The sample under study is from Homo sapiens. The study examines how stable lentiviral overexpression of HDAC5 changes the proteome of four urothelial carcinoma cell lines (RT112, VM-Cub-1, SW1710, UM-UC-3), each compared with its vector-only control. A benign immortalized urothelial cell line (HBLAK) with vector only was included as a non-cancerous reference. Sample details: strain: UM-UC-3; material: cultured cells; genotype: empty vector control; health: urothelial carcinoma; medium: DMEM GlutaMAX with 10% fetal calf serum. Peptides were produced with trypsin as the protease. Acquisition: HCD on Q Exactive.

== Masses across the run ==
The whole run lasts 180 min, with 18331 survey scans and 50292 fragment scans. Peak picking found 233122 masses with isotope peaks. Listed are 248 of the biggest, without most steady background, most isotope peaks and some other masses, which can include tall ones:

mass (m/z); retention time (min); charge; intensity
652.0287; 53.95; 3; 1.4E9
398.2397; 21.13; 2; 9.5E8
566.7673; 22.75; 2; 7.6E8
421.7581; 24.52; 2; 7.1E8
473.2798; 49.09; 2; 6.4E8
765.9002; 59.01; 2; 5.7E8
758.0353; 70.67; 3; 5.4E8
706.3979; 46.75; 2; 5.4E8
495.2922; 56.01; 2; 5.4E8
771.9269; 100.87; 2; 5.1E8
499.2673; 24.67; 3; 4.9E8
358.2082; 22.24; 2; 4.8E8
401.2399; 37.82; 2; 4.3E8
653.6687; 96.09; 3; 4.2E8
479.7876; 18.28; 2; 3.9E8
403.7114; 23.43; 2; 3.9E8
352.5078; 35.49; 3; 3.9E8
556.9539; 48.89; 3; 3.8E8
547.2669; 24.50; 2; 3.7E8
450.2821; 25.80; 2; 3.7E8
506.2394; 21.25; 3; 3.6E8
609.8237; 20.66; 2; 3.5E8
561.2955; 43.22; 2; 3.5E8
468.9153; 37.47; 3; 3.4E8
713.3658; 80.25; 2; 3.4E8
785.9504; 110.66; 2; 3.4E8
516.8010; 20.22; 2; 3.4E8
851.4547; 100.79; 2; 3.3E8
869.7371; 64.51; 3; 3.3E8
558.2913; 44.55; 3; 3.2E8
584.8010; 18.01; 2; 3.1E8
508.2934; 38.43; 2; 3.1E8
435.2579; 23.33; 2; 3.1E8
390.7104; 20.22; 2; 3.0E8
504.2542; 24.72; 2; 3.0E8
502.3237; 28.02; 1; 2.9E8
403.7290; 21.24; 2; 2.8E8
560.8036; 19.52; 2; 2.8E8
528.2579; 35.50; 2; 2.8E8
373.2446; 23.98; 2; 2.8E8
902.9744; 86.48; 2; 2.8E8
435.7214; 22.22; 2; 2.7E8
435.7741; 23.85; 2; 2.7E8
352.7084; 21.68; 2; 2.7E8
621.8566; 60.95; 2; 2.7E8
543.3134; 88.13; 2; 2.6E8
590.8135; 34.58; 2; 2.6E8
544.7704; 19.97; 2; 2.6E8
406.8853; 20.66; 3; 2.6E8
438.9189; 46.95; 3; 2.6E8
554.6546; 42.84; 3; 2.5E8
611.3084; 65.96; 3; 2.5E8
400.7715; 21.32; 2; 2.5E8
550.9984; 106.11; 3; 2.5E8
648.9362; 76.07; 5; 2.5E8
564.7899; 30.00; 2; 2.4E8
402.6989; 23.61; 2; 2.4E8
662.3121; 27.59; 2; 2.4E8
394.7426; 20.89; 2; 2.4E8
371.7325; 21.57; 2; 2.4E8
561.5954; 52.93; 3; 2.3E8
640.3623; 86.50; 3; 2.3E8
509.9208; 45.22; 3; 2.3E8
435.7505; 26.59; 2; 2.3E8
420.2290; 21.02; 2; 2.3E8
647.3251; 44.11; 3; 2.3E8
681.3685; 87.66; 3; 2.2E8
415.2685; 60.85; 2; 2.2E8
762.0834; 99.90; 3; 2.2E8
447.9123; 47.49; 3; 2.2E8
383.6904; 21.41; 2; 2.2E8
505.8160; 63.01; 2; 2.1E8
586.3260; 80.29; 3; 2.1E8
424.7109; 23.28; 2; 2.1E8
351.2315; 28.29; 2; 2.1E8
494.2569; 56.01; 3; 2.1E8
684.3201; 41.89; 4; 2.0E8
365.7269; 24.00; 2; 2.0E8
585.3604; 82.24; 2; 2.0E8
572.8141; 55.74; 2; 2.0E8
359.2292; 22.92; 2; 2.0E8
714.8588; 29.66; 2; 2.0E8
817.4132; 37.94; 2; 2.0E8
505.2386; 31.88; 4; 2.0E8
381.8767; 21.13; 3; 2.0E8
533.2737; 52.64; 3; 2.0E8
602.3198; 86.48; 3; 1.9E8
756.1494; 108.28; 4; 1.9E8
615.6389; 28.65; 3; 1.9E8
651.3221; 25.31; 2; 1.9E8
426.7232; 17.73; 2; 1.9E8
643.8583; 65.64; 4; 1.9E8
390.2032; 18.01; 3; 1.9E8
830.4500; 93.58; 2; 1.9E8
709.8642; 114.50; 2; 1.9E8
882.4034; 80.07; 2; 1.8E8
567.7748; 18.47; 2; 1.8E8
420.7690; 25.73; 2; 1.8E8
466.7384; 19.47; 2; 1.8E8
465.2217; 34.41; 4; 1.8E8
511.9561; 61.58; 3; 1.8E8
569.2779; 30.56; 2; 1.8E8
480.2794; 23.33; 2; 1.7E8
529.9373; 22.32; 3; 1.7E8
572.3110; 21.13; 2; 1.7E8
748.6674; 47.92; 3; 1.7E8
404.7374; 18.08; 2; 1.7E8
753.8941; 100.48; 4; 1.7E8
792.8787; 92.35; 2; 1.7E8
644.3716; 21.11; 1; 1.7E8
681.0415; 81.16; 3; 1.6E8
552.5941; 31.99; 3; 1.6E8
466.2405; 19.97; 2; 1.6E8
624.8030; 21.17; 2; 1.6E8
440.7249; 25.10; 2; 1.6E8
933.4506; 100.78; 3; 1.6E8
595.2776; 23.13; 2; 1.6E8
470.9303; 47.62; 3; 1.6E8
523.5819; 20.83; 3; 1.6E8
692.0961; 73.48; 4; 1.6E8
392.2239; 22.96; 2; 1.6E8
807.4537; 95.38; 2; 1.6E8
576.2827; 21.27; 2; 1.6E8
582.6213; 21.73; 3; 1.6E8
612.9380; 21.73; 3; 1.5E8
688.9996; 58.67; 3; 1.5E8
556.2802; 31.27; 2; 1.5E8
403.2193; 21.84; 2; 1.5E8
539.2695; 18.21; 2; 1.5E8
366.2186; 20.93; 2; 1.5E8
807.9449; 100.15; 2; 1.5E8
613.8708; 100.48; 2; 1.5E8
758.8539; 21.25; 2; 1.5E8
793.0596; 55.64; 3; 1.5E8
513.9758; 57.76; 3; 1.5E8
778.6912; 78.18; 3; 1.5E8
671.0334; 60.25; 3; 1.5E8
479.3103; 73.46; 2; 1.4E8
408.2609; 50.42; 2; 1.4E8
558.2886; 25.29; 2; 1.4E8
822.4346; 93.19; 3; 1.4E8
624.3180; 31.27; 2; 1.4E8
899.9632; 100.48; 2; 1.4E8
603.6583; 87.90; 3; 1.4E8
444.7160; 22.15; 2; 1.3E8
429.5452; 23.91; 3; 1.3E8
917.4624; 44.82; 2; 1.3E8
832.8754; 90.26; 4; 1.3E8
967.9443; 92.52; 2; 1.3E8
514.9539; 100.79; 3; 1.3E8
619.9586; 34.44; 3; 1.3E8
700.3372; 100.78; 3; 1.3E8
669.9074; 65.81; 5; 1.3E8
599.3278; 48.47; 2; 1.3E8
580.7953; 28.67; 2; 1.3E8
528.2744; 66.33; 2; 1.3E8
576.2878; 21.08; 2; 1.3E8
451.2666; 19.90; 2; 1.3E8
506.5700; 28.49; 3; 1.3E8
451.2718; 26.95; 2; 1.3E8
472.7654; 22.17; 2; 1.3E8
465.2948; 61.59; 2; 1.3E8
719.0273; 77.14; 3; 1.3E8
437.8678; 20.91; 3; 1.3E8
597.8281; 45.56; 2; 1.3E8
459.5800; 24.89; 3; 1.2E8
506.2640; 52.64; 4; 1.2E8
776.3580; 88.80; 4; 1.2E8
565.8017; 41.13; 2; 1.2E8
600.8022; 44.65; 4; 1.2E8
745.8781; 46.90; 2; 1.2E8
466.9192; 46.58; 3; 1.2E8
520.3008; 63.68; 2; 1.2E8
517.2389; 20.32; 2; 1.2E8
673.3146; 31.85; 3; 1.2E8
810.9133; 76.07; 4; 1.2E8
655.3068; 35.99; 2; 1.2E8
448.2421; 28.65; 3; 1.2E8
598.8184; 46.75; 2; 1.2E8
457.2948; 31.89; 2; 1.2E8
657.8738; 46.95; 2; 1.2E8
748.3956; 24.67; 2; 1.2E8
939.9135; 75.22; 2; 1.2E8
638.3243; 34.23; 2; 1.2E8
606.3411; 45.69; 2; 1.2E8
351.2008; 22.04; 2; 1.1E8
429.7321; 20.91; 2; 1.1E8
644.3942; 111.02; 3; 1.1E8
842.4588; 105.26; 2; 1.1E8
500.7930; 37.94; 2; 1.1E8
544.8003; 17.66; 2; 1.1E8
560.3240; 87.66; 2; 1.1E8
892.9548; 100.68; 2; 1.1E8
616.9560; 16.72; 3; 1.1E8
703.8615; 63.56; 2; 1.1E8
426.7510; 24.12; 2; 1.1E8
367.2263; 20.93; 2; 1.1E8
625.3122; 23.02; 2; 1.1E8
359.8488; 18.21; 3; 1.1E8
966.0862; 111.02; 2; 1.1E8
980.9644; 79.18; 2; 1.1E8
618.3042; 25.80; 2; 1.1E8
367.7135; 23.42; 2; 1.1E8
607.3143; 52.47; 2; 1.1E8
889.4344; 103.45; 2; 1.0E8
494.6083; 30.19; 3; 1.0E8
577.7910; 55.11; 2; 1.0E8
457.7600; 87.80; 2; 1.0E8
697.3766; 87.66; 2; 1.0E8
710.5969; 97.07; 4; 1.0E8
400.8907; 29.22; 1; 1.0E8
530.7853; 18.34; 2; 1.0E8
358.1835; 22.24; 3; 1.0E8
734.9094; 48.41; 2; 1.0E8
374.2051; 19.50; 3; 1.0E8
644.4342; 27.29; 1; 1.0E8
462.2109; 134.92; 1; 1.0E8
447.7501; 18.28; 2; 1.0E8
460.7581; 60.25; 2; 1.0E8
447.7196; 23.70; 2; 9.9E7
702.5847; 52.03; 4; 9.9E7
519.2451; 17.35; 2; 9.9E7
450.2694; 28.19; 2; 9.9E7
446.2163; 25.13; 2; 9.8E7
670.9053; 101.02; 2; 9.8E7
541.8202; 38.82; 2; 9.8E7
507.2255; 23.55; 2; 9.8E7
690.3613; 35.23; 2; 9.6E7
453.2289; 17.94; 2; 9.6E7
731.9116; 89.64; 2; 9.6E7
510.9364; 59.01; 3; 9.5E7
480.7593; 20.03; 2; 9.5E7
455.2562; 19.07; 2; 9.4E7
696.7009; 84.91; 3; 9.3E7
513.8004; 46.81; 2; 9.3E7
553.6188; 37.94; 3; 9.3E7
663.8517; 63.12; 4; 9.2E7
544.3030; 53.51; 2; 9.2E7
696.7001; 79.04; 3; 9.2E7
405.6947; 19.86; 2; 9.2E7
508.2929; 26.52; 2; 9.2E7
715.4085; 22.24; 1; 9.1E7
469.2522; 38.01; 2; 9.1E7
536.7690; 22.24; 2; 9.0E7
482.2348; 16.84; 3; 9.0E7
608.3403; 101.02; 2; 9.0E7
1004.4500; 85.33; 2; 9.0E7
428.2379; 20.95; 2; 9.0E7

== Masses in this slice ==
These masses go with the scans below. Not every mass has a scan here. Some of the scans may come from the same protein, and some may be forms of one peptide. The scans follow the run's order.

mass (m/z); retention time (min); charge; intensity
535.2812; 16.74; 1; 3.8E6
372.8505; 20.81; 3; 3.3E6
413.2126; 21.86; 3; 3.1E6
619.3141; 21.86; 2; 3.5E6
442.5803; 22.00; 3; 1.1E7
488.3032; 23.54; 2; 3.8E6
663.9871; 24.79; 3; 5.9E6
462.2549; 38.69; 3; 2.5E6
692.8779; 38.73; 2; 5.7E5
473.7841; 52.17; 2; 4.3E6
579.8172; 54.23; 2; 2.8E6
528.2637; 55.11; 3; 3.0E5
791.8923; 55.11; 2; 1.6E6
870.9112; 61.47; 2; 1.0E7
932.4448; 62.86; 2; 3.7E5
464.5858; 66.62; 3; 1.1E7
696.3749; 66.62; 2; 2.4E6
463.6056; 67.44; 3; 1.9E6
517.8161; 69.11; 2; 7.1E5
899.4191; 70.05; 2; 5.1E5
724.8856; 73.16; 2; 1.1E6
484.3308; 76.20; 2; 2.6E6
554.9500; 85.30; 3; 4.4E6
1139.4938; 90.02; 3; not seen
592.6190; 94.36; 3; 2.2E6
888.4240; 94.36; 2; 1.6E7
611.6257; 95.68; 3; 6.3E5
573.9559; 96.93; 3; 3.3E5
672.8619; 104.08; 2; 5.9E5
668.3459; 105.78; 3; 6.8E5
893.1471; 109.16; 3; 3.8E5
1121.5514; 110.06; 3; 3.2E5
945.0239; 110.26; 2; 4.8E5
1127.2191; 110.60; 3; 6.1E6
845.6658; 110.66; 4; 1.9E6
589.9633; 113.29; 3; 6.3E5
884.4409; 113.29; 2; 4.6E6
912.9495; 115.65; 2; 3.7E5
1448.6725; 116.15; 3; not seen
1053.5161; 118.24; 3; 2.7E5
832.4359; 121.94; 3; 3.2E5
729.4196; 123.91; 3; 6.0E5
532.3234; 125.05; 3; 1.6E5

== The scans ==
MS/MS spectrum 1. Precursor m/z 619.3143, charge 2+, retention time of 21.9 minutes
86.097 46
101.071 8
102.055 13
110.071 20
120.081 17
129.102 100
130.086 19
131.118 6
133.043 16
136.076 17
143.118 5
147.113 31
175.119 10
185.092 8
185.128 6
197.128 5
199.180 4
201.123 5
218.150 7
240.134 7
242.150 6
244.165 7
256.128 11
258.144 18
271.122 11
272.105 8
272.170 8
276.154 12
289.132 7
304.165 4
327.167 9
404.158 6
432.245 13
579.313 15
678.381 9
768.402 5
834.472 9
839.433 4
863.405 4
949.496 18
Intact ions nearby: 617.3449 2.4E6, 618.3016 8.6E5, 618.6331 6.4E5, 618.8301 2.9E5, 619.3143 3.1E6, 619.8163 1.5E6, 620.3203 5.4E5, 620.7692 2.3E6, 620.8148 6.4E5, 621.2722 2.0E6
Best candidate: C(+57.02)KDGVVFGVEK (99%)
Source protein: Proteasome subunit alpha type-3 (PSMA3, P25788)
Annotation: 129.10 y1-H2O+, 147.11 y1+, 130.09 y1-NH3+, 949.50 y9+, 258.14 y2-H2O+, 120.08 imm. F, 133.04 a1+, 579.31 y5+, 102.06 imm. E, 432.25 y4+, 276.15 y2+, 271.12 b2-H2O+, 678.38 y6+, 834.47 y8+, 272.11 b2-NH3+, 289.13 b2+, 404.16 b3+, 304.17 int VFG, 863.41 b8+

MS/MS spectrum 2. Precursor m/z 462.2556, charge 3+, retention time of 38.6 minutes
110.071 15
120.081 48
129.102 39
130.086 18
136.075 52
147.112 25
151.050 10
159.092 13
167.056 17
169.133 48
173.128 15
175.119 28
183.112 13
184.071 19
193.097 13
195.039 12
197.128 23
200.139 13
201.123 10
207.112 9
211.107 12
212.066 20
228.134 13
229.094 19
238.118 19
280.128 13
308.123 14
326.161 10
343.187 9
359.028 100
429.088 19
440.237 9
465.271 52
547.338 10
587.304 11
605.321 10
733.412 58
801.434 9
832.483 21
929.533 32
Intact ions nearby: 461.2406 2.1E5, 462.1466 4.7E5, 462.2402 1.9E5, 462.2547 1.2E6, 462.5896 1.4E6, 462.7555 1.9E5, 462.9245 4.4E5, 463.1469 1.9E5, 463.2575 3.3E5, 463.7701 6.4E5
Best candidate: NNLNPVWRPFK (99%)
Source protein: Copine-3 (CPNE3, O75131)
Annotation: 733.41 y5+, 465.27 y7++, 120.08 imm. F, 129.10 y1-H2O+, 929.53 y7+, 147.11 y1+, 832.48 y6+, 212.07 b2-NH3+, 229.09 b2+, 130.09 y1-NH3+, 159.09 imm. W, 587.30 int WRPF, 547.34 y4+, 440.24 int WRP

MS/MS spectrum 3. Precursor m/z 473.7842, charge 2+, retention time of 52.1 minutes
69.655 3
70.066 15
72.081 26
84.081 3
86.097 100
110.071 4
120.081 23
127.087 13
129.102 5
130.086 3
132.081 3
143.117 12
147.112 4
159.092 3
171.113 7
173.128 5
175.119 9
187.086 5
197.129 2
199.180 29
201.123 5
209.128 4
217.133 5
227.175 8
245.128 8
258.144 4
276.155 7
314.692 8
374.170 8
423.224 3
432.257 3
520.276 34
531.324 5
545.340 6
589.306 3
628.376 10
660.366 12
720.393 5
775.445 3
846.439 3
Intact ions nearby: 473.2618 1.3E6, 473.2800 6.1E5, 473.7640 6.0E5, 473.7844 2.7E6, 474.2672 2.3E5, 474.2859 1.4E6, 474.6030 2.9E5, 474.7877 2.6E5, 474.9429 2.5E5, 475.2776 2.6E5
Best candidate: LLTVPFEK (99%)
Source protein: 6-phosphogluconolactonase (PGLS, O95336)
Annotation: 86.10 imm. L/I, 520.28 y4+, 199.18 a2+, 72.08 imm. V, 120.08 imm. F, 70.07 imm. P, 374.17 int PFE, 245.13 int PF, 227.18 b2+, 276.16 y2+, 129.10 y1-H2O+, 720.39 y6+, 217.13 int PF-CO, 201.12 int TV, 173.13 int TV-CO, 147.11 y1+, 258.14 y2-H2O+, 423.22 y3+, 84.08 imm. K-NH3, 130.09 y1-NH3+, 197.13 int VP

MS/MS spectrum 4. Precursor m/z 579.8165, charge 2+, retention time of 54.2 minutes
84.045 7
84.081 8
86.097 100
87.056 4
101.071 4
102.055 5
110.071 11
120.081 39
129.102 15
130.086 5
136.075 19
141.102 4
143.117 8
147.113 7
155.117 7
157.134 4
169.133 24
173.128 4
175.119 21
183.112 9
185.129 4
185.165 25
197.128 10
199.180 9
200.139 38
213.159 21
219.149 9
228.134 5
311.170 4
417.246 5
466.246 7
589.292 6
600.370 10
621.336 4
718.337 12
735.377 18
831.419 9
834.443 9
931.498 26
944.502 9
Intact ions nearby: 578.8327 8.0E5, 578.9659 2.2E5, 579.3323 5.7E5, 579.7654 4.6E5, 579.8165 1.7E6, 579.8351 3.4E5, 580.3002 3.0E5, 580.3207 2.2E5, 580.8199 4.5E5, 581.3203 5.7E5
Best candidate: NLPVNFEVAR (99%)
Source protein: Double-stranded RNA-binding protein Staufen homolog 1 (STAU1, O95793)
Annotation: 86.10 imm. L/I, 120.08 imm. F, 200.14 a2+, 931.50 y8+, 169.13 int PV-CO, 175.12 y1+, 735.38 y6+, 197.13 int PV, 834.44 y7+, 84.05 imm. E-H2O, 466.25 y8++, 102.06 imm. E, 228.13 b2+, 621.34 y5+, 87.06 a1+, 311.17 y5++

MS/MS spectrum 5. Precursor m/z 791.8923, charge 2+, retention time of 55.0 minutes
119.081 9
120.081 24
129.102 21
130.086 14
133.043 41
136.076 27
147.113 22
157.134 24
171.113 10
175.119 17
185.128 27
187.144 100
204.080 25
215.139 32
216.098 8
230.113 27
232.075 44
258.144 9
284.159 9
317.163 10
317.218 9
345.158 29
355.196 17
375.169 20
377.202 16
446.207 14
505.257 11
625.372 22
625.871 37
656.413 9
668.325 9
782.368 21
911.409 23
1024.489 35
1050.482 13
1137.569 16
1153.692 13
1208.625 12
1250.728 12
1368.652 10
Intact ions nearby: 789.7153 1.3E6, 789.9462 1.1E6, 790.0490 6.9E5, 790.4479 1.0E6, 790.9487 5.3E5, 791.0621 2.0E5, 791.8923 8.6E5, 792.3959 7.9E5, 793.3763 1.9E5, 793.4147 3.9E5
Best candidate: TIC(+57.02)AILENYQTEK (99%)
Source protein: Serine--tRNA ligase, cytoplasmic (SARS1, P49591)
Annotation: 187.14 a2+, 232.08 int C(+57.02)A, 133.04 imm. C(cam), 1024.49 y8+, 215.14 b2+, 345.16 int IC(+57.02)A, 185.13 int AI, 230.11 int QT, 136.08 imm. Y, 204.08 int C(+57.02)A-CO, 157.13 int AI-CO, 911.41 y7+, 147.11 y1+, 129.10 y1-H2O+, 782.37 y6+, 375.17 b3+, 377.20 y3+, 1137.57 y9+, 446.21 b4+, 130.09 y1-NH3+, 1208.63 y10+, 505.26 y4+, 1368.65 y11+, 258.14 y2-H2O+, 668.33 y5+

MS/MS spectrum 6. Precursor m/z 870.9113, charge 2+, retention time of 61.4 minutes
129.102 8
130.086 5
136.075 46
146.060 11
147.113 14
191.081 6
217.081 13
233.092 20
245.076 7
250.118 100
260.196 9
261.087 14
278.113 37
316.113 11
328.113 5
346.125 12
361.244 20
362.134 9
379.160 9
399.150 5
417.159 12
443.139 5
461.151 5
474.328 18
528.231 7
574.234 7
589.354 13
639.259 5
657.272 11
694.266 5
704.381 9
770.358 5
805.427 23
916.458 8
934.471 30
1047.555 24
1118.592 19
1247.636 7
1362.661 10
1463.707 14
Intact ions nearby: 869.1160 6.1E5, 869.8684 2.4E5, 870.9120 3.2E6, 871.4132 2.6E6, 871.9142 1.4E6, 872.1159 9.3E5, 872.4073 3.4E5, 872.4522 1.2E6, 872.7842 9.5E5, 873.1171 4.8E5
Best candidate: NYTDEAIETDDLTIK (99%)
Source protein: Proteasome subunit alpha type-7 (PSMA7, O14818)
Annotation: 250.12 a2+, 136.08 imm. Y, 278.11 b2+, 934.47 y8+, 1047.56 y9+, 805.43 y7+, 361.24 y3+, 1118.59 y10+, 474.33 y4+, 261.09 b2-NH3+, 1463.71 y13+, 147.11 y1+, 217.08 int TD, 589.35 y5+, 417.16 int TDEA, 346.13 int TDE, 316.11 int DEA, 1362.66 y12+, 260.20 y2+, 379.16 b3+, 362.13 b3-NH3+, 704.38 y6+, 916.46 y8-H2O+, 129.10 y1-H2O+, 1247.64 y11+, 245.08 int DE, 328.11 int TDE-H2O, 461.15 int ETDD, 130.09 y1-NH3+, 694.27 b6+

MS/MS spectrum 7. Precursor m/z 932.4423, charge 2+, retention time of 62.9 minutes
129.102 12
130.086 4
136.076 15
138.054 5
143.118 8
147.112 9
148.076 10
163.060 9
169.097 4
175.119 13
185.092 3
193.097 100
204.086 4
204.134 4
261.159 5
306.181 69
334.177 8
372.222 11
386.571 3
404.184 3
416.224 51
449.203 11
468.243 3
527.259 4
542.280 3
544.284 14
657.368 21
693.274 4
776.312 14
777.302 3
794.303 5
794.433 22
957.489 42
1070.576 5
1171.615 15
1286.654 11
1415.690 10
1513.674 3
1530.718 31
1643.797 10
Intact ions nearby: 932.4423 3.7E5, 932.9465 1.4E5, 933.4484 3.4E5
Best candidate: (+57.02)-YLDEDTIYHLQPSGR (85%)
Source protein: S-adenosylmethionine synthase isoform type-2 (MAT2A, P31153)
Annotation: 193.10 a1+, 306.18 a2+, 416.22 y4+, 957.49 y8+, 1530.72 y13+, 794.43 y7+, 657.37 y6+, 1171.62 y10+, 136.08 imm. Y, 776.31 b6-H2O+, 544.28 y5+, 175.12 y1+, 449.20 b3+, 1286.65 y11+, 1643.80 y14+, 1415.69 y12+, 334.18 b2+, 1070.58 y9+, 693.27 b5+, 527.26 y5-NH3+, 185.09 int PS, 1513.67 y13-NH3+

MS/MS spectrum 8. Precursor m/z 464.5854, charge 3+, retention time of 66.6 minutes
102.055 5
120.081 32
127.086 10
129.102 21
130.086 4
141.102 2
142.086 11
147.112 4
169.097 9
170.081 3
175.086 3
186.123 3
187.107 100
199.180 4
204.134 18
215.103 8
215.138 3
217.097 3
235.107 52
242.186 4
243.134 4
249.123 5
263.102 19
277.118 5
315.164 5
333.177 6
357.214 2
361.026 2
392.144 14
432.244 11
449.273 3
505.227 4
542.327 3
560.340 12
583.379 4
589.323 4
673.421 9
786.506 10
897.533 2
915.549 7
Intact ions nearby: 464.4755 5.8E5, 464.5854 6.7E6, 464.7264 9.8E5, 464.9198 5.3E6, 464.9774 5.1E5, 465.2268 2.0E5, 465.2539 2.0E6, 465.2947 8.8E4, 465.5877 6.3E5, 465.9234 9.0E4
Best candidate: DVDFELIKVEGK (99%)
Source protein: T-complex protein 1 subunit epsilon (CCT5, P48643)
Annotation: 187.11 a2+, 235.11 int DF-CO, 120.08 imm. F, 129.10 y1-H2O+, 263.10 int DF, 204.13 y2+, 392.14 int DFE, 560.34 y5+, 432.24 y4+, 786.51 y7+, 673.42 y6+, 215.10 b2+, 915.55 y8+, 333.18 y3+, 277.12 int FE, 315.16 y3-H2O+, 249.12 int FE-CO, 102.06 imm. E, 130.09 y1-NH3+, 147.11 y1+, 505.23 int DFEL, 589.32 y10++, 243.13 int EL, 242.19 int IK, 215.14 int EL-CO, 449.27 y8-H2O++, 186.12 y2-H2O+, 542.33 y5-H2O+, 357.21 int KVE, 897.53 y8-H2O+

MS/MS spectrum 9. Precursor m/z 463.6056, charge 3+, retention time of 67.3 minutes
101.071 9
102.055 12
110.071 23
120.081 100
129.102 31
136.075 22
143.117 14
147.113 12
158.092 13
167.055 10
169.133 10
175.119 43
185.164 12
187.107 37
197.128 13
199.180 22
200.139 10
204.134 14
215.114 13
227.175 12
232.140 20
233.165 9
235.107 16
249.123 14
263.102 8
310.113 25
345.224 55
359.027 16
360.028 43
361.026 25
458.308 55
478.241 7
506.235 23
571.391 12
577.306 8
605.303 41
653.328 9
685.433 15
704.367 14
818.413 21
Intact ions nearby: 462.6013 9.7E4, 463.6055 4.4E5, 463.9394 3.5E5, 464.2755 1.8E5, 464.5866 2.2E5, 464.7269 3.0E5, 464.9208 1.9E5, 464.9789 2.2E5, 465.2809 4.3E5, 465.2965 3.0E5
Best candidate: DGHPVVVNILIGR (99%)
Source protein: 2-hydroxyacyl-CoA lyase 2 (ILVBL, A1L0T0)
Annotation: 345.22 y3+, 458.31 y4+, 175.12 y1+, 605.30 b6+, 310.11 b3+, 110.07 imm. H, 506.24 b5+, 199.18 int IL-CO, 818.41 b8+, 232.14 y2+, 685.43 y6+, 704.37 b7+, 197.13 int PV, 158.09 y1-NH3+, 215.11 y2-NH3+, 227.18 int IL, 571.39 y5+, 169.13 int PV-CO, 577.31 a6+, 478.24 a5+

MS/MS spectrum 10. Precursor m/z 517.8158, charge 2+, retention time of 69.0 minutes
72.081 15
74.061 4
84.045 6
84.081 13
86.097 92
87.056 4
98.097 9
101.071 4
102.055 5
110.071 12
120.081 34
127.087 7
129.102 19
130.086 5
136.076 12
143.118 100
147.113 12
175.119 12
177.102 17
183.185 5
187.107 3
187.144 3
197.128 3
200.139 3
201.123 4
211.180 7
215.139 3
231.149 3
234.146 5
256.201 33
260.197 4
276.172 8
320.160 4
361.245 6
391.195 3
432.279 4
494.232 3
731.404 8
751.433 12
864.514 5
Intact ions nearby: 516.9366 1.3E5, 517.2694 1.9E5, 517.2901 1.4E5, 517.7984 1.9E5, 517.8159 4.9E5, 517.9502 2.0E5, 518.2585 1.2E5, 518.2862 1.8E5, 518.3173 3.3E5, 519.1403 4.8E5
Best candidate: (+57.02)-LLGYVATLK (75%)
Source protein: Cold shock domain-containing protein E1 (CSDE1, O75534), if the peptide is right
Annotation: 143.12 a1+, 86.10 imm. L/I, 256.20 a2+, 129.10 y1-H2O+, 72.08 imm. V, 84.08 imm. K-NH3, 147.11 y1+, 136.08 imm. Y, 751.43 y7+, 361.25 y3+, 130.09 y1-NH3+, 864.51 y8+, 74.06 imm. T, 432.28 y4+, 260.20 y2+, 320.16 int GYV, 215.14 int TL, 187.14 int TL-CO, 197.13 int TL-H2O, 391.20 int GYVA

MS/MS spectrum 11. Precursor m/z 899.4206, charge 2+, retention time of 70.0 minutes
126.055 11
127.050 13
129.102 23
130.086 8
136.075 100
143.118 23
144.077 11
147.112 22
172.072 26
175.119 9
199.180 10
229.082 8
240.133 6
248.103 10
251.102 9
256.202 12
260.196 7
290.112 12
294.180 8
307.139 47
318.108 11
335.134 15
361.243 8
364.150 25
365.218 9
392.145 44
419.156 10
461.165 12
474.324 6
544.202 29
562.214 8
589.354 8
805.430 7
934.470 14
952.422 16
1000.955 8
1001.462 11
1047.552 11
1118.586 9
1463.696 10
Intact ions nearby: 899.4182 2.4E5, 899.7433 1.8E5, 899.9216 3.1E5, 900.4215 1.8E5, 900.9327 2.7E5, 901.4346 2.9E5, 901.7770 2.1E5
Against scan 6, the neutral mass is about 57.02 Da heavier. Shared peaks include that scan's y3+, y4+, y5+, y7+, y8+, y9+, y10+ and y13+. Moved by the same mass: scan 6's b2+ to 335.13.
Best candidate: (+57.02)-NYTDEAIETDDLTIK (80%)
Source protein: Proteasome subunit alpha type-7 (PSMA7, O14818), if the peptide is right
Annotation: 136.08 imm. Y, 307.14 a2+, 172.07 b1+, 129.10 y1-H2O+, 147.11 y1+, 335.13 b2+, 934.47 y8+, 144.08 a1+, 318.11 b2-NH3+, 1047.55 y9+, 1463.70 y13+, 419.16 b3-NH3+, 1118.59 y10+, 130.09 y1-NH3+, 361.24 y3+, 589.35 y5+, 805.43 y7+, 260.20 y2+, 474.32 y4+

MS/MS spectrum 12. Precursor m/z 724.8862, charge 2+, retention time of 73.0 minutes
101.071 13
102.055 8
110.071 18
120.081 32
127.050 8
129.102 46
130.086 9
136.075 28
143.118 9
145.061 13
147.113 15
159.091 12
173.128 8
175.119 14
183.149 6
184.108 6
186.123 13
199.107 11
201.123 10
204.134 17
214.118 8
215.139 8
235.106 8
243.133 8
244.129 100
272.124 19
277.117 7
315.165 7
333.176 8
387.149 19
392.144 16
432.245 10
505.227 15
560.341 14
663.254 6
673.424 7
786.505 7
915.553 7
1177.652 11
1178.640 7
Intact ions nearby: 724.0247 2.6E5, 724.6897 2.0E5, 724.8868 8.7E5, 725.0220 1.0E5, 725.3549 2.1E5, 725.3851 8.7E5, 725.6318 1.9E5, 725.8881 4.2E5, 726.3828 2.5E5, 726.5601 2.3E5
Compared with scan 8, the neutral mass is about 57.02 Da heavier. Recurring here: that scan's y1+, y2+, y3+, y4+, y5+, y6+, y7+ and y8+. Moved by the same mass: that scan's b2+ to 272.12.
Best candidate: (+57.02)-DVDFELIKVEGK (70%)
Source protein: T-complex protein 1 subunit epsilon (CCT5, P48643), if the peptide is right
Annotation: 244.13 a2+, 129.10 y1-H2O+, 120.08 imm. F, 272.12 b2+, 387.15 b3+, 204.13 y2+, 392.14 int DFE, 505.23 int DFEL, 147.11 y1+, 560.34 y5+, 145.06 a1+, 186.12 y2-H2O+, 1177.65 y10+, 432.25 y4+, 130.09 y1-NH3+, 102.06 imm. E, 215.14 int EL-CO, 243.13 int EL, 333.18 y3+, 277.12 int FE, 315.17 y3-H2O+, 915.55 y8+, 673.42 y6+, 786.51 y7+, 663.25 b5+

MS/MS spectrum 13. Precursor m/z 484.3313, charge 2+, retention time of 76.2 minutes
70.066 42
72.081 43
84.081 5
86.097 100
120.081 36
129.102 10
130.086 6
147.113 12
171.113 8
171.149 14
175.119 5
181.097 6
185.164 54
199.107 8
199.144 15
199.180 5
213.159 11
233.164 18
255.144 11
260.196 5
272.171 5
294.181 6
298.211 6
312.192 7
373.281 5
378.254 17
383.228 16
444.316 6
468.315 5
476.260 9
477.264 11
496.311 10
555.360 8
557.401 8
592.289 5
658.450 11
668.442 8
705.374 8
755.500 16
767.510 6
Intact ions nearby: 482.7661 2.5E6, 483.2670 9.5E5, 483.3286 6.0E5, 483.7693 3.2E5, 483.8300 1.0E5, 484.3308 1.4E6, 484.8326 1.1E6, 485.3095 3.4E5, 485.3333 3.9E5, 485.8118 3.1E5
Best candidate: VIPTLALLK (99%)
Source protein: Thioredoxin domain-containing protein 9 (TXNDC9, O14530)
Annotation: 86.10 imm. L/I, 185.16 a2+, 72.08 imm. V, 70.07 imm. P, 378.25 y7++, 755.50 y7+, 383.23 int PTLA, 147.11 y1+, 658.45 y6+, 213.16 b2+, 129.10 y1-H2O+, 496.31 int PTLAL, 199.11 int PT, 557.40 y5+, 171.11 int PT-CO, 312.19 int IPT, 444.32 y4+, 298.21 int LAL, 294.18 int IPT-H2O, 130.09 y1-NH3+, 181.10 int PT-H2O, 84.08 imm. K-NH3, 373.28 y3+, 260.20 y2+

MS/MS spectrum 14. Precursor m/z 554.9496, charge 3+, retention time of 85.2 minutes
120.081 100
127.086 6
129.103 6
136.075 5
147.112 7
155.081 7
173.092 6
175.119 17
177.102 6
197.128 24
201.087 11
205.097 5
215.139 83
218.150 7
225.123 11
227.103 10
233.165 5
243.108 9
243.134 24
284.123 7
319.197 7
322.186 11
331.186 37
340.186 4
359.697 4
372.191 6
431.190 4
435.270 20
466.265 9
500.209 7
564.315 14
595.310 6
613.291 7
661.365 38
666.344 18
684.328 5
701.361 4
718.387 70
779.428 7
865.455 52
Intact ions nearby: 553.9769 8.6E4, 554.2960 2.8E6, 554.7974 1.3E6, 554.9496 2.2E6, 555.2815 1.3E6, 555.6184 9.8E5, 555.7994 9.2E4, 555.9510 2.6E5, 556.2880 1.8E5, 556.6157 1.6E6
Best candidate: NQEQLAAELAEFTAK (99%)
Source protein: Radixin (RDX, P35241)
Annotation: 120.08 imm. F, 666.34 y6+, 225.12 y4-NH3++, 466.27 y4+, 243.11 b2+, 319.20 y3+, 500.21 b4+, 613.29 b5+, 147.11 y1+, 218.15 y2+, 779.43 y7+, 595.31 y5+, 129.10 y1-H2O+, 684.33 b6+

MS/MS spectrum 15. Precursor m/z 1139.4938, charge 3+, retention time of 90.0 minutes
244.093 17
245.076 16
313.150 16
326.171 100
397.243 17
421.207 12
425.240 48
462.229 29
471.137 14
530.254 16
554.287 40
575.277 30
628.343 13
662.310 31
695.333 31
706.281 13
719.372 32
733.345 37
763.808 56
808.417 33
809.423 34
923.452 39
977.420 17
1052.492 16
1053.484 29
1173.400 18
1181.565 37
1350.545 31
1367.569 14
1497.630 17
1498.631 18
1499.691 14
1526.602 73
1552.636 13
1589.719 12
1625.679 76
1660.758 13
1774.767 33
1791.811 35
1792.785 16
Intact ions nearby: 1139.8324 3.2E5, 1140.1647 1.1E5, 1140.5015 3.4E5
Best candidate: (+57.02)-APKPEDIDEEDDDVPDLVENFDEASKNEAN (30%)
Source protein: Transcription factor BTF3 homolog 4 (BTF3L4, Q96K17), if the peptide is right
Annotation: 326.17 int PDL, 1625.68 b14+, 1526.60 b13+, 763.81 b13++, 425.24 int VPDL, 923.45 b8+, 733.35 y7+, 1791.81 y16+, 809.42 b7+ isotope, 808.42 b7+, 1774.77 y16-NH3+, 695.33 b6+, 662.31 y6+, 1350.55 y12-NH3+, 575.28 y5+, 462.23 b8++, 244.09 int EN, 977.42 y9+, 1052.49 b9+, 245.08 int ED, 1367.57 y12+

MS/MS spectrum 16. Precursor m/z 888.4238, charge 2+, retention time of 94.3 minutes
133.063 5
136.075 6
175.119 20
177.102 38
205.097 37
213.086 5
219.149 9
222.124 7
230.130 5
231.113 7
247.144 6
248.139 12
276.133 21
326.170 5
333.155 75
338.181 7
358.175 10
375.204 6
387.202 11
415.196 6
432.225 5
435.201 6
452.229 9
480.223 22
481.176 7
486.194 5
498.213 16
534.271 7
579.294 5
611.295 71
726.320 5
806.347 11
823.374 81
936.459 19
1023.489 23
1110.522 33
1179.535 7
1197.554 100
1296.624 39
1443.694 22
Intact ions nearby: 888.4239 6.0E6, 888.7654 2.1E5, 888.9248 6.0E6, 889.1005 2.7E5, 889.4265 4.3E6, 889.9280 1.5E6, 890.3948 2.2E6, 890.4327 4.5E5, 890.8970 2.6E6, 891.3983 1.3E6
Best candidate: GFQFVSSSLPDIC(+57.02)YR (99%)
Source protein: CCHC-type zinc finger nucleic acid binding protein (CNBP, P62633)
Annotation: 1197.55 y10+, 823.37 y6+, 333.16 b3+, 611.30 y4+, 1296.62 y11+, 177.10 a2+, 205.10 b2+, 1110.52 y9+, 1023.49 y8+, 1443.69 y12+, 480.22 b4+, 276.13 int FQ, 175.12 y1+, 936.46 y7+, 498.21 y3+, 248.14 int FQ-CO, 806.35 y6-NH3+, 219.15 int FV-CO, 452.23 a4+, 338.18 y2+, 1179.54 y10-H2O+, 247.14 int FV, 375.20 int QFV, 136.08 imm. Y, 213.09 int PD, 726.32 y5+, 579.29 b5+, 326.17 int LPD

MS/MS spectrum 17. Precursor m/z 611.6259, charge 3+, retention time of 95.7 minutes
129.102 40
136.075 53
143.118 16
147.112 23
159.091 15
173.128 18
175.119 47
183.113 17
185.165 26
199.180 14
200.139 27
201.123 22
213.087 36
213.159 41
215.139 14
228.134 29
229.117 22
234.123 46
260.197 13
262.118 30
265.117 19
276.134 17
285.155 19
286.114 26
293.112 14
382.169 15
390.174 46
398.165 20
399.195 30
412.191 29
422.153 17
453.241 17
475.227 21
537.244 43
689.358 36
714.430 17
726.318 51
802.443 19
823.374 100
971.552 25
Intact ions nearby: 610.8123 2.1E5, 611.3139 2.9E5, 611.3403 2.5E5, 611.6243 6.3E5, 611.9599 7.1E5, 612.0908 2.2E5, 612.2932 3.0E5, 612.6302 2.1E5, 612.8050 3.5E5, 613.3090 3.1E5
Best candidate: (+57.02)-GFQFVSSSLPDIC(+57.02)YR (40%)
Source protein: CCHC-type zinc finger nucleic acid binding protein (CNBP, P62633), if the peptide is right
Annotation: 823.37 y6+, 136.08 imm. Y, 726.32 y5+, 175.12 y1+, 390.17 b3+, 234.12 a2+, 537.24 b4+, 262.12 b2+, 412.19 y6++

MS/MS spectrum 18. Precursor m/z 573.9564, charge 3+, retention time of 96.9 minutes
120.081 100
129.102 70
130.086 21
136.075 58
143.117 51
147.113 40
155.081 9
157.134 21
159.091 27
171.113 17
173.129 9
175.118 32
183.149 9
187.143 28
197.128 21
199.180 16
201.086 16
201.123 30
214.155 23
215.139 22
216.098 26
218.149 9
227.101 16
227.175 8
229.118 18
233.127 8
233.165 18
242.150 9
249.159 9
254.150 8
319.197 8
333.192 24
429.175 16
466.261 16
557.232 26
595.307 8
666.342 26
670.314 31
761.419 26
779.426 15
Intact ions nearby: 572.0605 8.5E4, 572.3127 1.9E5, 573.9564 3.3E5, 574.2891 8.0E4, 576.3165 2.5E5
Against scan 14, the neutral mass is about 57.02 Da heavier. The peaks in common include scan 14's y1+, y2+, y3+, y4+, y5+, y6+ and y7+. Moved by the same mass: scan 14's b4+ to 557.23, b5+ to 670.31.
Best candidate: (+57.02)-NQEQLAAELAEFTAK (75%)
Source protein: Radixin (RDX, P35241), if the peptide is right
Annotation: 120.08 imm. F, 129.10 y1-H2O+, 147.11 y1+, 670.31 b5+, 201.12 y2-NH3+, 557.23 b4+, 666.34 y6+, 761.42 y7-H2O+, 130.09 y1-NH3+, 429.18 b3+, 466.26 y4+, 779.43 y7+, 218.15 y2+, 595.31 y5+, 319.20 y3+

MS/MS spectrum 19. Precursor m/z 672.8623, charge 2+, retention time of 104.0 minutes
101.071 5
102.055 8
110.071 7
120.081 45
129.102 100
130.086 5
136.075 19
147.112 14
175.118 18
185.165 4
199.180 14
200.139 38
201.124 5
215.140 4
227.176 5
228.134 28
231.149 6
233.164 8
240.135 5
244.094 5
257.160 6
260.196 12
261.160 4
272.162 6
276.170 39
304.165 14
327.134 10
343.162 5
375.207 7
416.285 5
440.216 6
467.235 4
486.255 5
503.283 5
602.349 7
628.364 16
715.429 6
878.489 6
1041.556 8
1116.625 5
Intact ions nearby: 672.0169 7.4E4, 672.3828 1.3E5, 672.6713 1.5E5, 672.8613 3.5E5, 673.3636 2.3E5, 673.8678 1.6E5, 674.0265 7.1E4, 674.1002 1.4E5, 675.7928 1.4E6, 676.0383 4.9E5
Best candidate: (+57.02)-VFYYLVQDLK (70%)
Source protein: Protein mago nashi homolog 2 (MAGOHB, Q96A72) (or a close relative), if the peptide is right
Annotation: 129.10 a1+, 120.08 imm. F, 276.17 a2+, 200.14 int VQ-CO, 228.13 int VQ, 136.08 imm. Y, 304.17 b2+, 147.11 y1+, 260.20 y2+, 327.13 int YY, 1041.56 y8+, 602.35 y5+, 878.49 y7+, 715.43 y6+, 440.22 int YYL, 130.09 y1-NH3+, 503.28 y4+, 486.26 y4-NH3+, 101.07 imm. Q, 343.16 int VQD, 244.09 int QD, 467.24 b3+

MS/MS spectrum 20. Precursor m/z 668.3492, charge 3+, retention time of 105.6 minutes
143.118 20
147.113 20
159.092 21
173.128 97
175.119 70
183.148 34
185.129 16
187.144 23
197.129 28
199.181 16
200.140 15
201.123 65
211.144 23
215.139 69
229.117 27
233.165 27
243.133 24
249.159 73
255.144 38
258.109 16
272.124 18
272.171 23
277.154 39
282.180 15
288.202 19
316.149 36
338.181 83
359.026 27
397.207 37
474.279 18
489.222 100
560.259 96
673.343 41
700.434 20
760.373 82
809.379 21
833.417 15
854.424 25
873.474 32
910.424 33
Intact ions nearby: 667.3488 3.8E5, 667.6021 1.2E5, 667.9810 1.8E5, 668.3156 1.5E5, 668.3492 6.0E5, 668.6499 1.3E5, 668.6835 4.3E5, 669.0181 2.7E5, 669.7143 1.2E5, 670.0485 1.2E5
Best candidate: LYPLADSLQELSLAGC(+57.02)PR (90%)
Source protein: Distal membrane-arm assembly complex protein 2 (DMAC2, Q9NW81)
Annotation: 489.22 y4+, 173.13 int SL-CO, 560.26 y5+, 249.16 a2+, 175.12 y1+, 215.14 int EL-CO, 201.12 int SL, 277.15 b2+, 255.14 y2-NH3+, 397.21 int PLAD, 316.15 int DSL, 183.15 int PL-CO, 873.47 b8+, 243.13 int EL, 272.17 y2+, 211.14 int PL, 185.13 int LA, 258.11 int QE, 282.18 int PLA

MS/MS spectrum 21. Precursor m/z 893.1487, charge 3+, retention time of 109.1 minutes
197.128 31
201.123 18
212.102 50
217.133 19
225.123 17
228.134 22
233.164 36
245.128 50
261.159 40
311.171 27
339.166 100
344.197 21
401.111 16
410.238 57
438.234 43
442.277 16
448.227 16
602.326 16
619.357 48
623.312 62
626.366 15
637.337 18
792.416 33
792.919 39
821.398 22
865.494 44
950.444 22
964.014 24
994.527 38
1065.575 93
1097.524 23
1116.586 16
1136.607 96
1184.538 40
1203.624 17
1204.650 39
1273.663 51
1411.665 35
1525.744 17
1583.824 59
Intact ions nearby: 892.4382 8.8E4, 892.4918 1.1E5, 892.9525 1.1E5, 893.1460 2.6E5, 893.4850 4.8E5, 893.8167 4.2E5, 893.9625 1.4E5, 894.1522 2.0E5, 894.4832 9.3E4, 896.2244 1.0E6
Best candidate: (-17.03)-QLNVNAKPFVPNVHAAEFVPSFLR (99%)
Source protein: Isoform 2 of Eukaryotic peptide chain release factor GTP-binding subunit ERF3A (GSPT1, P15170-2) (or a close relative)
Annotation: 339.17 b3+, 1136.61 y10+, 1065.58 y9+, 623.31 b6+, 1583.82 y14+, 410.24 a4+, 1273.66 y11+, 245.13 int PF, 212.10 int PN, 619.36 y5+, 865.49 y7+, 438.23 b4+, 792.92 y14++ isotope, 994.53 y8+, 792.42 y14++, 197.13 a2+, 311.17 a3+, 964.01 y17++, 228.13 int LN, 344.20 int PFV, 217.13 int PF-CO, 637.34 y11++, 225.12 b2+, 602.33 y5-NH3+, 448.23 int PNVH
Further peaks fit a co-eluting peptide: LFIGGLSFETTDESLR, charge 2, m/z 892.95; its peaks: 261.16 b2+, 821.40 y7+, 950.44 y8+, 1184.54 y10+, 1411.67 y13+

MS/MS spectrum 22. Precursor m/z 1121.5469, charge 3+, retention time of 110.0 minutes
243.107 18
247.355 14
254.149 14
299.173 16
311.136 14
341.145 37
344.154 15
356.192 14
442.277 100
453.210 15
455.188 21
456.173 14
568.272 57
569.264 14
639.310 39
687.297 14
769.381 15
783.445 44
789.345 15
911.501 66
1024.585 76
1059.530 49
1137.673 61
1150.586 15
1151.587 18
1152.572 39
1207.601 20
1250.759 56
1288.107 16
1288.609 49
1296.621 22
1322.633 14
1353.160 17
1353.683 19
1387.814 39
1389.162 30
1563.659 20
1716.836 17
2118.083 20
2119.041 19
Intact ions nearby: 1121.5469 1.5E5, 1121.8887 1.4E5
Best candidate: ETGANLAIC(+57.02)QWGFDDEAN(-17.03)HLLLQNNLPAVR (30%); or ETGANLAIC(+57.02)Q(-17.03)WGFDDEANHLLLQNNLPAVR (5%)
Source protein: T-complex protein 1 subunit epsilon (CCT5, P48643), if the peptide is right
Annotation, assuming the first: 442.28 y4+, 1024.59 y9+, 911.50 y8+, 1137.67 y10+, 568.27 b6-H2O+, 1250.76 y11+, 1288.61 y22-NH3++, 783.45 y7+, 639.31 b7-H2O+, 1387.81 y12+, 341.15 b4-H2O+, 1389.16 y24++, 455.19 b5-H2O+, 2119.04 y19+, 243.11 int QN, 299.17 int ANL, 1288.11 y22-H2O++, 344.15 int TGAN, 356.19 int LQN, 456.17 b5-NH3+, 569.26 b6-NH3+

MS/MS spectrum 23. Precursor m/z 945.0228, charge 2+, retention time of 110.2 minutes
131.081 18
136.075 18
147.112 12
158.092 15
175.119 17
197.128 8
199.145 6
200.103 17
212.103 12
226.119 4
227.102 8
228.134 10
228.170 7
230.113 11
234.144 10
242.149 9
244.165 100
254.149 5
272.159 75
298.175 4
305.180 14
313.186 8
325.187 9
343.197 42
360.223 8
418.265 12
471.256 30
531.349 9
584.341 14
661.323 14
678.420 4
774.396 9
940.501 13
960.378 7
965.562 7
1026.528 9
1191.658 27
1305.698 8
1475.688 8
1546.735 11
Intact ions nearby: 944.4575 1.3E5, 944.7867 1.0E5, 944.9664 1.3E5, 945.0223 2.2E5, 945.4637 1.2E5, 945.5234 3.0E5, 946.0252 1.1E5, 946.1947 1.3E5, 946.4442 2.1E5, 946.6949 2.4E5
Best candidate: (+57.02)-TLAQLNPESSLFIIASK (75%)
Source protein: Glucose-6-phosphate isomerase (GPI, P06744), if the peptide is right
Annotation: 244.17 a2+, 272.16 b2+, 343.20 b3+, 471.26 b4+, 1191.66 y11+, 131.08 a1+, 200.10 int AQ, 305.18 y3+, 584.34 b5+, 147.11 y1+, 212.10 int NP, 418.27 y4+, 234.14 y2+, 228.13 int LN, 242.15 int QL, 325.19 b3-H2O+, 531.35 y5+, 227.10 int PE, 1305.70 y12+, 313.19 int LAQ, 965.56 y9+, 254.15 b2-H2O+, 678.42 y6+

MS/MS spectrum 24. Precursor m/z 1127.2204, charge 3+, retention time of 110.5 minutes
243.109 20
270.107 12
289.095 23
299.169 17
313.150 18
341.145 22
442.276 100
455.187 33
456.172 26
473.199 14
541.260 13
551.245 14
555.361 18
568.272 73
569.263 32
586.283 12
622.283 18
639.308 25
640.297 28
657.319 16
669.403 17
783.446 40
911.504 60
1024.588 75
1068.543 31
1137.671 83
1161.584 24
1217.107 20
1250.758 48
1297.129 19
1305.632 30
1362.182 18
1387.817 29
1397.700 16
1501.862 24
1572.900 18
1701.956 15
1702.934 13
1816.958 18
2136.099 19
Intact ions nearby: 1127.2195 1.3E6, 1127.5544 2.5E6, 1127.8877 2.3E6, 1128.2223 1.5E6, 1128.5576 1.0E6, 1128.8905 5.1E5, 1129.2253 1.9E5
Best candidate: ETGANLAIC(+57.02)QWGFDDEANHLLLQNNLPAVR (99%)
Source protein: T-complex protein 1 subunit epsilon (CCT5, P48643)
Annotation: 442.28 y4+, 1137.67 y10+, 1024.59 y9+, 568.27 b6-H2O+, 911.50 y8+, 1250.76 y11+, 783.45 y7+, 455.19 b5-H2O+, 569.26 b6-NH3+, 1068.54 y19++, 1305.63 y22++, 1387.82 y12+, 640.30 b7-NH3+, 456.17 b5-NH3+, 639.31 b7-H2O+, 1161.58 y20++, 1501.86 y13+, 289.10 int C(+57.02)Q, 341.15 b4-H2O+, 243.11 int QN, 1217.11 y21-NH3++, 2136.10 y19+, 1297.13 y22-NH3++, 1362.18 y23++, 555.36 y5+, 1816.96 y16+, 1572.90 y14+, 669.40 y6+, 299.17 int ANL, 1397.70 y24++, 657.32 b7+, 1701.96 y15+, 473.20 b5+, 270.11 b3-H2O+, 586.28 b6+

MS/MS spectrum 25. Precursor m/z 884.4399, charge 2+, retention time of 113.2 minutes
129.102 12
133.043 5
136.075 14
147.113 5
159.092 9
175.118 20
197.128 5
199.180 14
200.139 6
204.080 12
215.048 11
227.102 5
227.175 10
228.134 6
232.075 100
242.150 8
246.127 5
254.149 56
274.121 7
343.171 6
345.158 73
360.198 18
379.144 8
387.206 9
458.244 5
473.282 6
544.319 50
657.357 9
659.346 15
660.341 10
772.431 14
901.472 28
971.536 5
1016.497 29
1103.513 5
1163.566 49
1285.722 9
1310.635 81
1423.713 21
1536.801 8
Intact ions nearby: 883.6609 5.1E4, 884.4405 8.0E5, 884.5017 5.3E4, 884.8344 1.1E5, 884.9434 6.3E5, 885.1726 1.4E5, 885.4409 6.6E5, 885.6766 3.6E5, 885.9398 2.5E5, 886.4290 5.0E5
Best candidate: AC(+57.02)LIFFDEIDAIGGAR (99%)
Source protein: 26S proteasome regulatory subunit 7 (PSMC2, P35998)
Annotation: 232.08 b2+, 1310.64 y12+, 345.16 b3+, 544.32 y6+, 1163.57 y11+, 1016.50 y10+, 901.47 y9+, 1423.71 y13+, 175.12 y1+, 360.20 y4+, 659.35 y7+, 772.43 y8+, 199.18 int LI-CO, 204.08 a2+, 227.18 int LI, 387.21 int C(+57.02)LI, 1536.80 y14+, 242.15 int AIG, 274.12 int C(+57.02)L, 473.28 y5+, 343.17 y4-NH3+, 228.13 int IGG, 458.24 b4+, 246.13 int C(+57.02)L-CO, 133.04 imm. C(cam)

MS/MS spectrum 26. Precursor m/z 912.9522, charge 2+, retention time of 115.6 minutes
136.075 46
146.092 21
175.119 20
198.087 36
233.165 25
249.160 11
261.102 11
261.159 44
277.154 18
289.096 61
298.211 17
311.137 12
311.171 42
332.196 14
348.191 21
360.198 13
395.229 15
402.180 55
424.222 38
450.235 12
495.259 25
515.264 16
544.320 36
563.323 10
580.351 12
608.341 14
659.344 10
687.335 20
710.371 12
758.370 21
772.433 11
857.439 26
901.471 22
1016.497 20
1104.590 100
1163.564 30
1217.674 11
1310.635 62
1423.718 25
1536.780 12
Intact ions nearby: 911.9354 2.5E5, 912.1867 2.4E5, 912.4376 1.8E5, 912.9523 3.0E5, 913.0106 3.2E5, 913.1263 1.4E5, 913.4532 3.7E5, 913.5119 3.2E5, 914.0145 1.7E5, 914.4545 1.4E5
Compared with scan 25, this peptide measures about 57.02 Da heavier. Shared peaks include scan 25's y6+, y7+, y8+, y9+, y10+, y11+, y12+ and y13+. Moved by the same mass: that scan's b2+ to 289.10, b3+ to 402.18, b4+ to 515.26.
Best candidate: (+57.02)-AC(+57.02)LIFFDEIDAIGGAR (85%)
Source protein: 26S proteasome regulatory subunit 7 (PSMC2, P35998)
Annotation: 1310.64 y12+, 289.10 b2+, 402.18 b3+, 544.32 y6+, 1163.56 y11+, 1423.72 y13+, 901.47 y9+, 175.12 y1+, 1016.50 y10+, 515.26 b4+, 360.20 y4+, 261.10 a2+, 772.43 y8+, 659.34 y7+

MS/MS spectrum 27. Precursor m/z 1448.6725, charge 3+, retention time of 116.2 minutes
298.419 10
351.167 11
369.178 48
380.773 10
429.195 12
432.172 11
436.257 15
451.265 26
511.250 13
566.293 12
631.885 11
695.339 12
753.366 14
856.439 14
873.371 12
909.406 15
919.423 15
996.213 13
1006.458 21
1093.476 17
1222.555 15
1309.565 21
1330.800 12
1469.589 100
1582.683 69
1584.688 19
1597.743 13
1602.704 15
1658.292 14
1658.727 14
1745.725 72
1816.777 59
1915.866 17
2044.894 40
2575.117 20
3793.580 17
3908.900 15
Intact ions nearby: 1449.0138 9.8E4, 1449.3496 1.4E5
Best candidate: ELGSIDGVQQISLEDALSSQEVEVAYIC(+57.02)SESSSHEDYIR via the M+1 peak (55%); or ELGSIDGVQQISLEDALSSQ(+0.98)EVEVAYIC(+57.02)SESSSHEDYIR (15%); or ELGSIDGVQ(+0.98)QISLEDALSSQEVEVAYIC(+57.02)SESSSHEDYIR (10%); or ELGSIDGVQQ(+0.98)ISLEDALSSQEVEVAYIC(+57.02)SESSSHEDYIR (10%)
Source protein: Biliverdin reductase A (BLVRA, P53004)
Annotation, assuming the first: 1469.59 y12+, 1745.73 y14+, 1582.68 y13+, 1816.78 y15+, 369.18 b4-H2O+, 2044.89 y17+, 451.27 y3+, 1006.46 y8+, 1309.57 y11+, 2575.12 y22+, 1915.87 y16+, 1093.48 y9+, 919.42 y7+, 753.37 b8-H2O+, 873.37 y14++, 566.29 y4+, 429.20 int LEDA, 695.34 y5+, 432.17 int SSQE

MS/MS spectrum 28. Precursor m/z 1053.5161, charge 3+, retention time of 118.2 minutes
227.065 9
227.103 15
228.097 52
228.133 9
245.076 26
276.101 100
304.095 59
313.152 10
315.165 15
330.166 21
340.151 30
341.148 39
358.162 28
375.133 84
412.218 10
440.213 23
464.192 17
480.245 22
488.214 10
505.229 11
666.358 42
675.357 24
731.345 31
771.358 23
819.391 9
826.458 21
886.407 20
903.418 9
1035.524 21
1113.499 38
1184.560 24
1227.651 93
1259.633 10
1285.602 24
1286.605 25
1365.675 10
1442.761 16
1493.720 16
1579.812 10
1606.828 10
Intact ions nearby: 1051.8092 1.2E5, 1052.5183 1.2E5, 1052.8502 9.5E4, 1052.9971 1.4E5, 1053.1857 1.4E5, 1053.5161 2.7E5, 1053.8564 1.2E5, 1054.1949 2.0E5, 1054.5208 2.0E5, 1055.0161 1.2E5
Best candidate: (+57.02)-KEPVGDDESVPENVLSFDDLTADALANLK (40%)
Source protein: Serine--tRNA ligase, cytoplasmic (SARS1, P49591), if the peptide is right
Annotation: 1113.50 b10+, 1493.72 y14+, 315.17 b2+, 412.22 b3+, 1259.63 y12+, 1606.83 y15+

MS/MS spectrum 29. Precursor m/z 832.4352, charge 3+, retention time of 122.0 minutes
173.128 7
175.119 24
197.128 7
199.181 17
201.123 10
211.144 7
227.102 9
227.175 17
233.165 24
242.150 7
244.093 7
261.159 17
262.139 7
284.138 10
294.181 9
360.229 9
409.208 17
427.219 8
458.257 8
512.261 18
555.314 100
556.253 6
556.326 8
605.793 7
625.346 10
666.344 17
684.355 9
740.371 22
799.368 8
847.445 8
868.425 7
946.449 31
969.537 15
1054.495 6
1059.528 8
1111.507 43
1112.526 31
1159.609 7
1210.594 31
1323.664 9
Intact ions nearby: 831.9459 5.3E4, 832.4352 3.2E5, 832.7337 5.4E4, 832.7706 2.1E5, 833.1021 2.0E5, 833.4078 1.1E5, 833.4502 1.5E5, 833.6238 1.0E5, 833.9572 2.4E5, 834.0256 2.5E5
Best candidate: (+57.02)-FHGILDQGEGVLIIFDEPPVDK (60%); or FH(+57.02)GILDQGEGVLIIFDEPPVDK (10%)
Source protein: 26S proteasome non-ATPase regulatory subunit 11 (PSMD11, O00231), if the peptide is right
Annotation, assuming the first: 555.31 y5+, 1111.51 b10+, 1210.59 b11+, 946.45 y8+, 233.17 int IF-CO, 740.37 b6+, 512.26 b4+, 227.18 int IL, 409.21 int PPVD, 261.16 int IF, 666.34 y6-H2O+, 199.18 int IL-CO, 625.35 b5+, 684.36 y6+, 294.18 int PPV, 1323.66 b12+, 227.10 int EP, 1059.53 y9+, 799.37 y7+, 458.26 y4+, 244.09 int DQ, 197.13 int PV, 868.43 b7+, 262.14 y2+, 605.79 b11++, 556.25 b10++, 1054.50 b9+

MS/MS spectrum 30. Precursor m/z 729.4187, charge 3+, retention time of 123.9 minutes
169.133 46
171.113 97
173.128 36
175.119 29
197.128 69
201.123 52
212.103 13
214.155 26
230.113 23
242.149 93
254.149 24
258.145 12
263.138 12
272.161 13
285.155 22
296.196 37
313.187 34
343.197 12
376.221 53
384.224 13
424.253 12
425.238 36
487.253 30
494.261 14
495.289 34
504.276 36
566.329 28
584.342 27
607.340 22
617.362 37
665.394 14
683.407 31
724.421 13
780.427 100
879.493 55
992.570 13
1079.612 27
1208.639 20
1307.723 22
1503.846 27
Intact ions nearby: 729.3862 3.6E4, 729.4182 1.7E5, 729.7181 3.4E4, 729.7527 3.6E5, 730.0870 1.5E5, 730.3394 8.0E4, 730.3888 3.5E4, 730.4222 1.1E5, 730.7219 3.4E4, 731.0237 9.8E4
Best candidate: AVAAASLVPVVESLVYLQTQK (99%)
Source protein: TATA-binding protein-associated factor 172 (BTAF1, O14981)
Annotation: 780.43 y6+, 171.11 b2+, 242.15 b3+, 197.13 int VP, 879.49 y7+, 376.22 y3+, 201.12 int SL, 169.13 int VP-CO, 296.20 int VPV, 617.36 y5+, 173.13 int SL-CO, 425.24 int PVVE, 504.28 y4+, 313.19 b4+, 683.41 b8+, 487.25 y4-NH3+, 566.33 b7-H2O+, 1079.61 y9+, 1503.85 y13+, 584.34 b7+, 214.16 a3+, 254.15 int ASL-H2O, 230.11 int QT, 1307.72 y11+, 1208.64 y10+, 665.39 b8-H2O+, 992.57 y8+, 212.10 int QT-H2O, 384.22 b5+, 272.16 int ASL, 258.15 y2-NH3+, 343.20 int LQT, 263.14 int VY

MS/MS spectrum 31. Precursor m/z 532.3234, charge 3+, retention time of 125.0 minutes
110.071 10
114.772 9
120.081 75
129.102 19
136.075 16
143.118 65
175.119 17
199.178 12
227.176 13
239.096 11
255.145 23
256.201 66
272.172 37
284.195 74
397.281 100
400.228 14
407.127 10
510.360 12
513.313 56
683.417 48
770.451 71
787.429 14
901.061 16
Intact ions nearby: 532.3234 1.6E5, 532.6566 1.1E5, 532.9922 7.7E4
Best candidate: (+57.02)-LLLLESVSGLLQPR (70%)
Source protein: Proline-, glutamic acid- and leucine-rich protein 1 (PELP1, Q8IZL8), if the peptide is right
Annotation: 397.28 b3+, 284.20 b2+, 770.45 y7+, 256.20 a2+, 143.12 a1+, 513.31 y4+, 683.42 y6+, 272.17 y2+, 255.15 y2-NH3+, 175.12 y1+, 400.23 y3+, 227.18 int LL, 510.36 b4+, 199.18 int LL-CO

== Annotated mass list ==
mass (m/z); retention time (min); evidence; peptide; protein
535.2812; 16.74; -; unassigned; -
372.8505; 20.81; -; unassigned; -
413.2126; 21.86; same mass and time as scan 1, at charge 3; C(+57.02)KDGVVFGVEK; PSMA3
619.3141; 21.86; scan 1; C(+57.02)KDGVVFGVEK; PSMA3
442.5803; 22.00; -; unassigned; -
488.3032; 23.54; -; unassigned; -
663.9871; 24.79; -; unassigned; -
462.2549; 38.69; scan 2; NNLNPVWRPFK; CPNE3
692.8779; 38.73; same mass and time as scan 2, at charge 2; NNLNPVWRPFK; CPNE3
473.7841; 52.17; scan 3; LLTVPFEK; PGLS
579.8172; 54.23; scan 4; NLPVNFEVAR; STAU1
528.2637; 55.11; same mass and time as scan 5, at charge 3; TIC(+57.02)AILENYQTEK; SARS1
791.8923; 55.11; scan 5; TIC(+57.02)AILENYQTEK; SARS1
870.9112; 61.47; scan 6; NYTDEAIETDDLTIK; PSMA7
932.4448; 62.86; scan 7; (+57.02)-YLDEDTIYHLQPSGR; MAT2A
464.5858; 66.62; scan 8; DVDFELIKVEGK; CCT5
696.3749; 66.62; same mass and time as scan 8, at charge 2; DVDFELIKVEGK; CCT5
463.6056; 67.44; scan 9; DGHPVVVNILIGR; ILVBL
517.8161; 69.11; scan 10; (+57.02)-LLGYVATLK (uncertain); CSDE1, if the peptide is right
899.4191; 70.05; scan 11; (+57.02)-NYTDEAIETDDLTIK (uncertain); PSMA7, if the peptide is right
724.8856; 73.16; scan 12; (+57.02)-DVDFELIKVEGK (uncertain); CCT5, if the peptide is right
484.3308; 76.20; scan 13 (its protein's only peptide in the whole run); VIPTLALLK; TXNDC9 (rests on one peptide)
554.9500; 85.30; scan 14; NQEQLAAELAEFTAK; RDX
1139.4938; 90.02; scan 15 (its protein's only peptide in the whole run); (+57.02)-APKPEDIDEEDDDVPDLVENFDEASKNEAN (only a guess); BTF3L4, if the peptide is right (rests on one peptide)
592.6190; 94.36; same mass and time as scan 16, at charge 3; GFQFVSSSLPDIC(+57.02)YR; CNBP
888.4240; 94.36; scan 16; GFQFVSSSLPDIC(+57.02)YR; CNBP
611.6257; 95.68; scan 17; (+57.02)-GFQFVSSSLPDIC(+57.02)YR (only a guess); CNBP, if the peptide is right
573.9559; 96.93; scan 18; (+57.02)-NQEQLAAELAEFTAK (uncertain); RDX, if the peptide is right
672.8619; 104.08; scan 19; (+57.02)-VFYYLVQDLK (uncertain); MAGOHB (or a close relative), if the peptide is right
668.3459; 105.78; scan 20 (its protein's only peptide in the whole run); LYPLADSLQELSLAGC(+57.02)PR; DMAC2 (rests on one peptide)
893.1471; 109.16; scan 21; (-17.03)-QLNVNAKPFVPNVHAAEFVPSFLR; GSPT1 (or a close relative)
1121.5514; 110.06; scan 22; ETGANLAIC(+57.02)QWGFDDEAN(-17.03)HLLLQNNLPAVR (only a guess); CCT5, if the peptide is right
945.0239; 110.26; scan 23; (+57.02)-TLAQLNPESSLFIIASK (uncertain); GPI, if the peptide is right
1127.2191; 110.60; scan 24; ETGANLAIC(+57.02)QWGFDDEANHLLLQNNLPAVR; CCT5
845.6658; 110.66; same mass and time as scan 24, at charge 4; ETGANLAIC(+57.02)QWGFDDEANHLLLQNNLPAVR; CCT5
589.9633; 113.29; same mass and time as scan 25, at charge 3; AC(+57.02)LIFFDEIDAIGGAR; PSMC2
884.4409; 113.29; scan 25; AC(+57.02)LIFFDEIDAIGGAR; PSMC2
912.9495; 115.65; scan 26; (+57.02)-AC(+57.02)LIFFDEIDAIGGAR; PSMC2
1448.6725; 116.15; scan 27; ELGSIDGVQQISLEDALSSQEVEVAYIC(+57.02)SESSSHEDYIR via the M+1 peak (uncertain); BLVRA
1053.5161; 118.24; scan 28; (+57.02)-KEPVGDDESVPENVLSFDDLTADALANLK (only a guess); SARS1, if the peptide is right
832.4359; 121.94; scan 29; (+57.02)-FHGILDQGEGVLIIFDEPPVDK (uncertain); PSMD11, if the peptide is right
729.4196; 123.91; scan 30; AVAAASLVPVVESLVYLQTQK; BTAF1
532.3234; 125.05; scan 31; (+57.02)-LLLLESVSGLLQPR (uncertain); PELP1, if the peptide is right

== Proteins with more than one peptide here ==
- Scans 8 and 24: 2 peptides of T-complex protein 1 subunit epsilon (CCT5, P48643). These scans cover residues 203-214 and 294-323 of its 541 residues. Scans 12 and 22 may belong here too.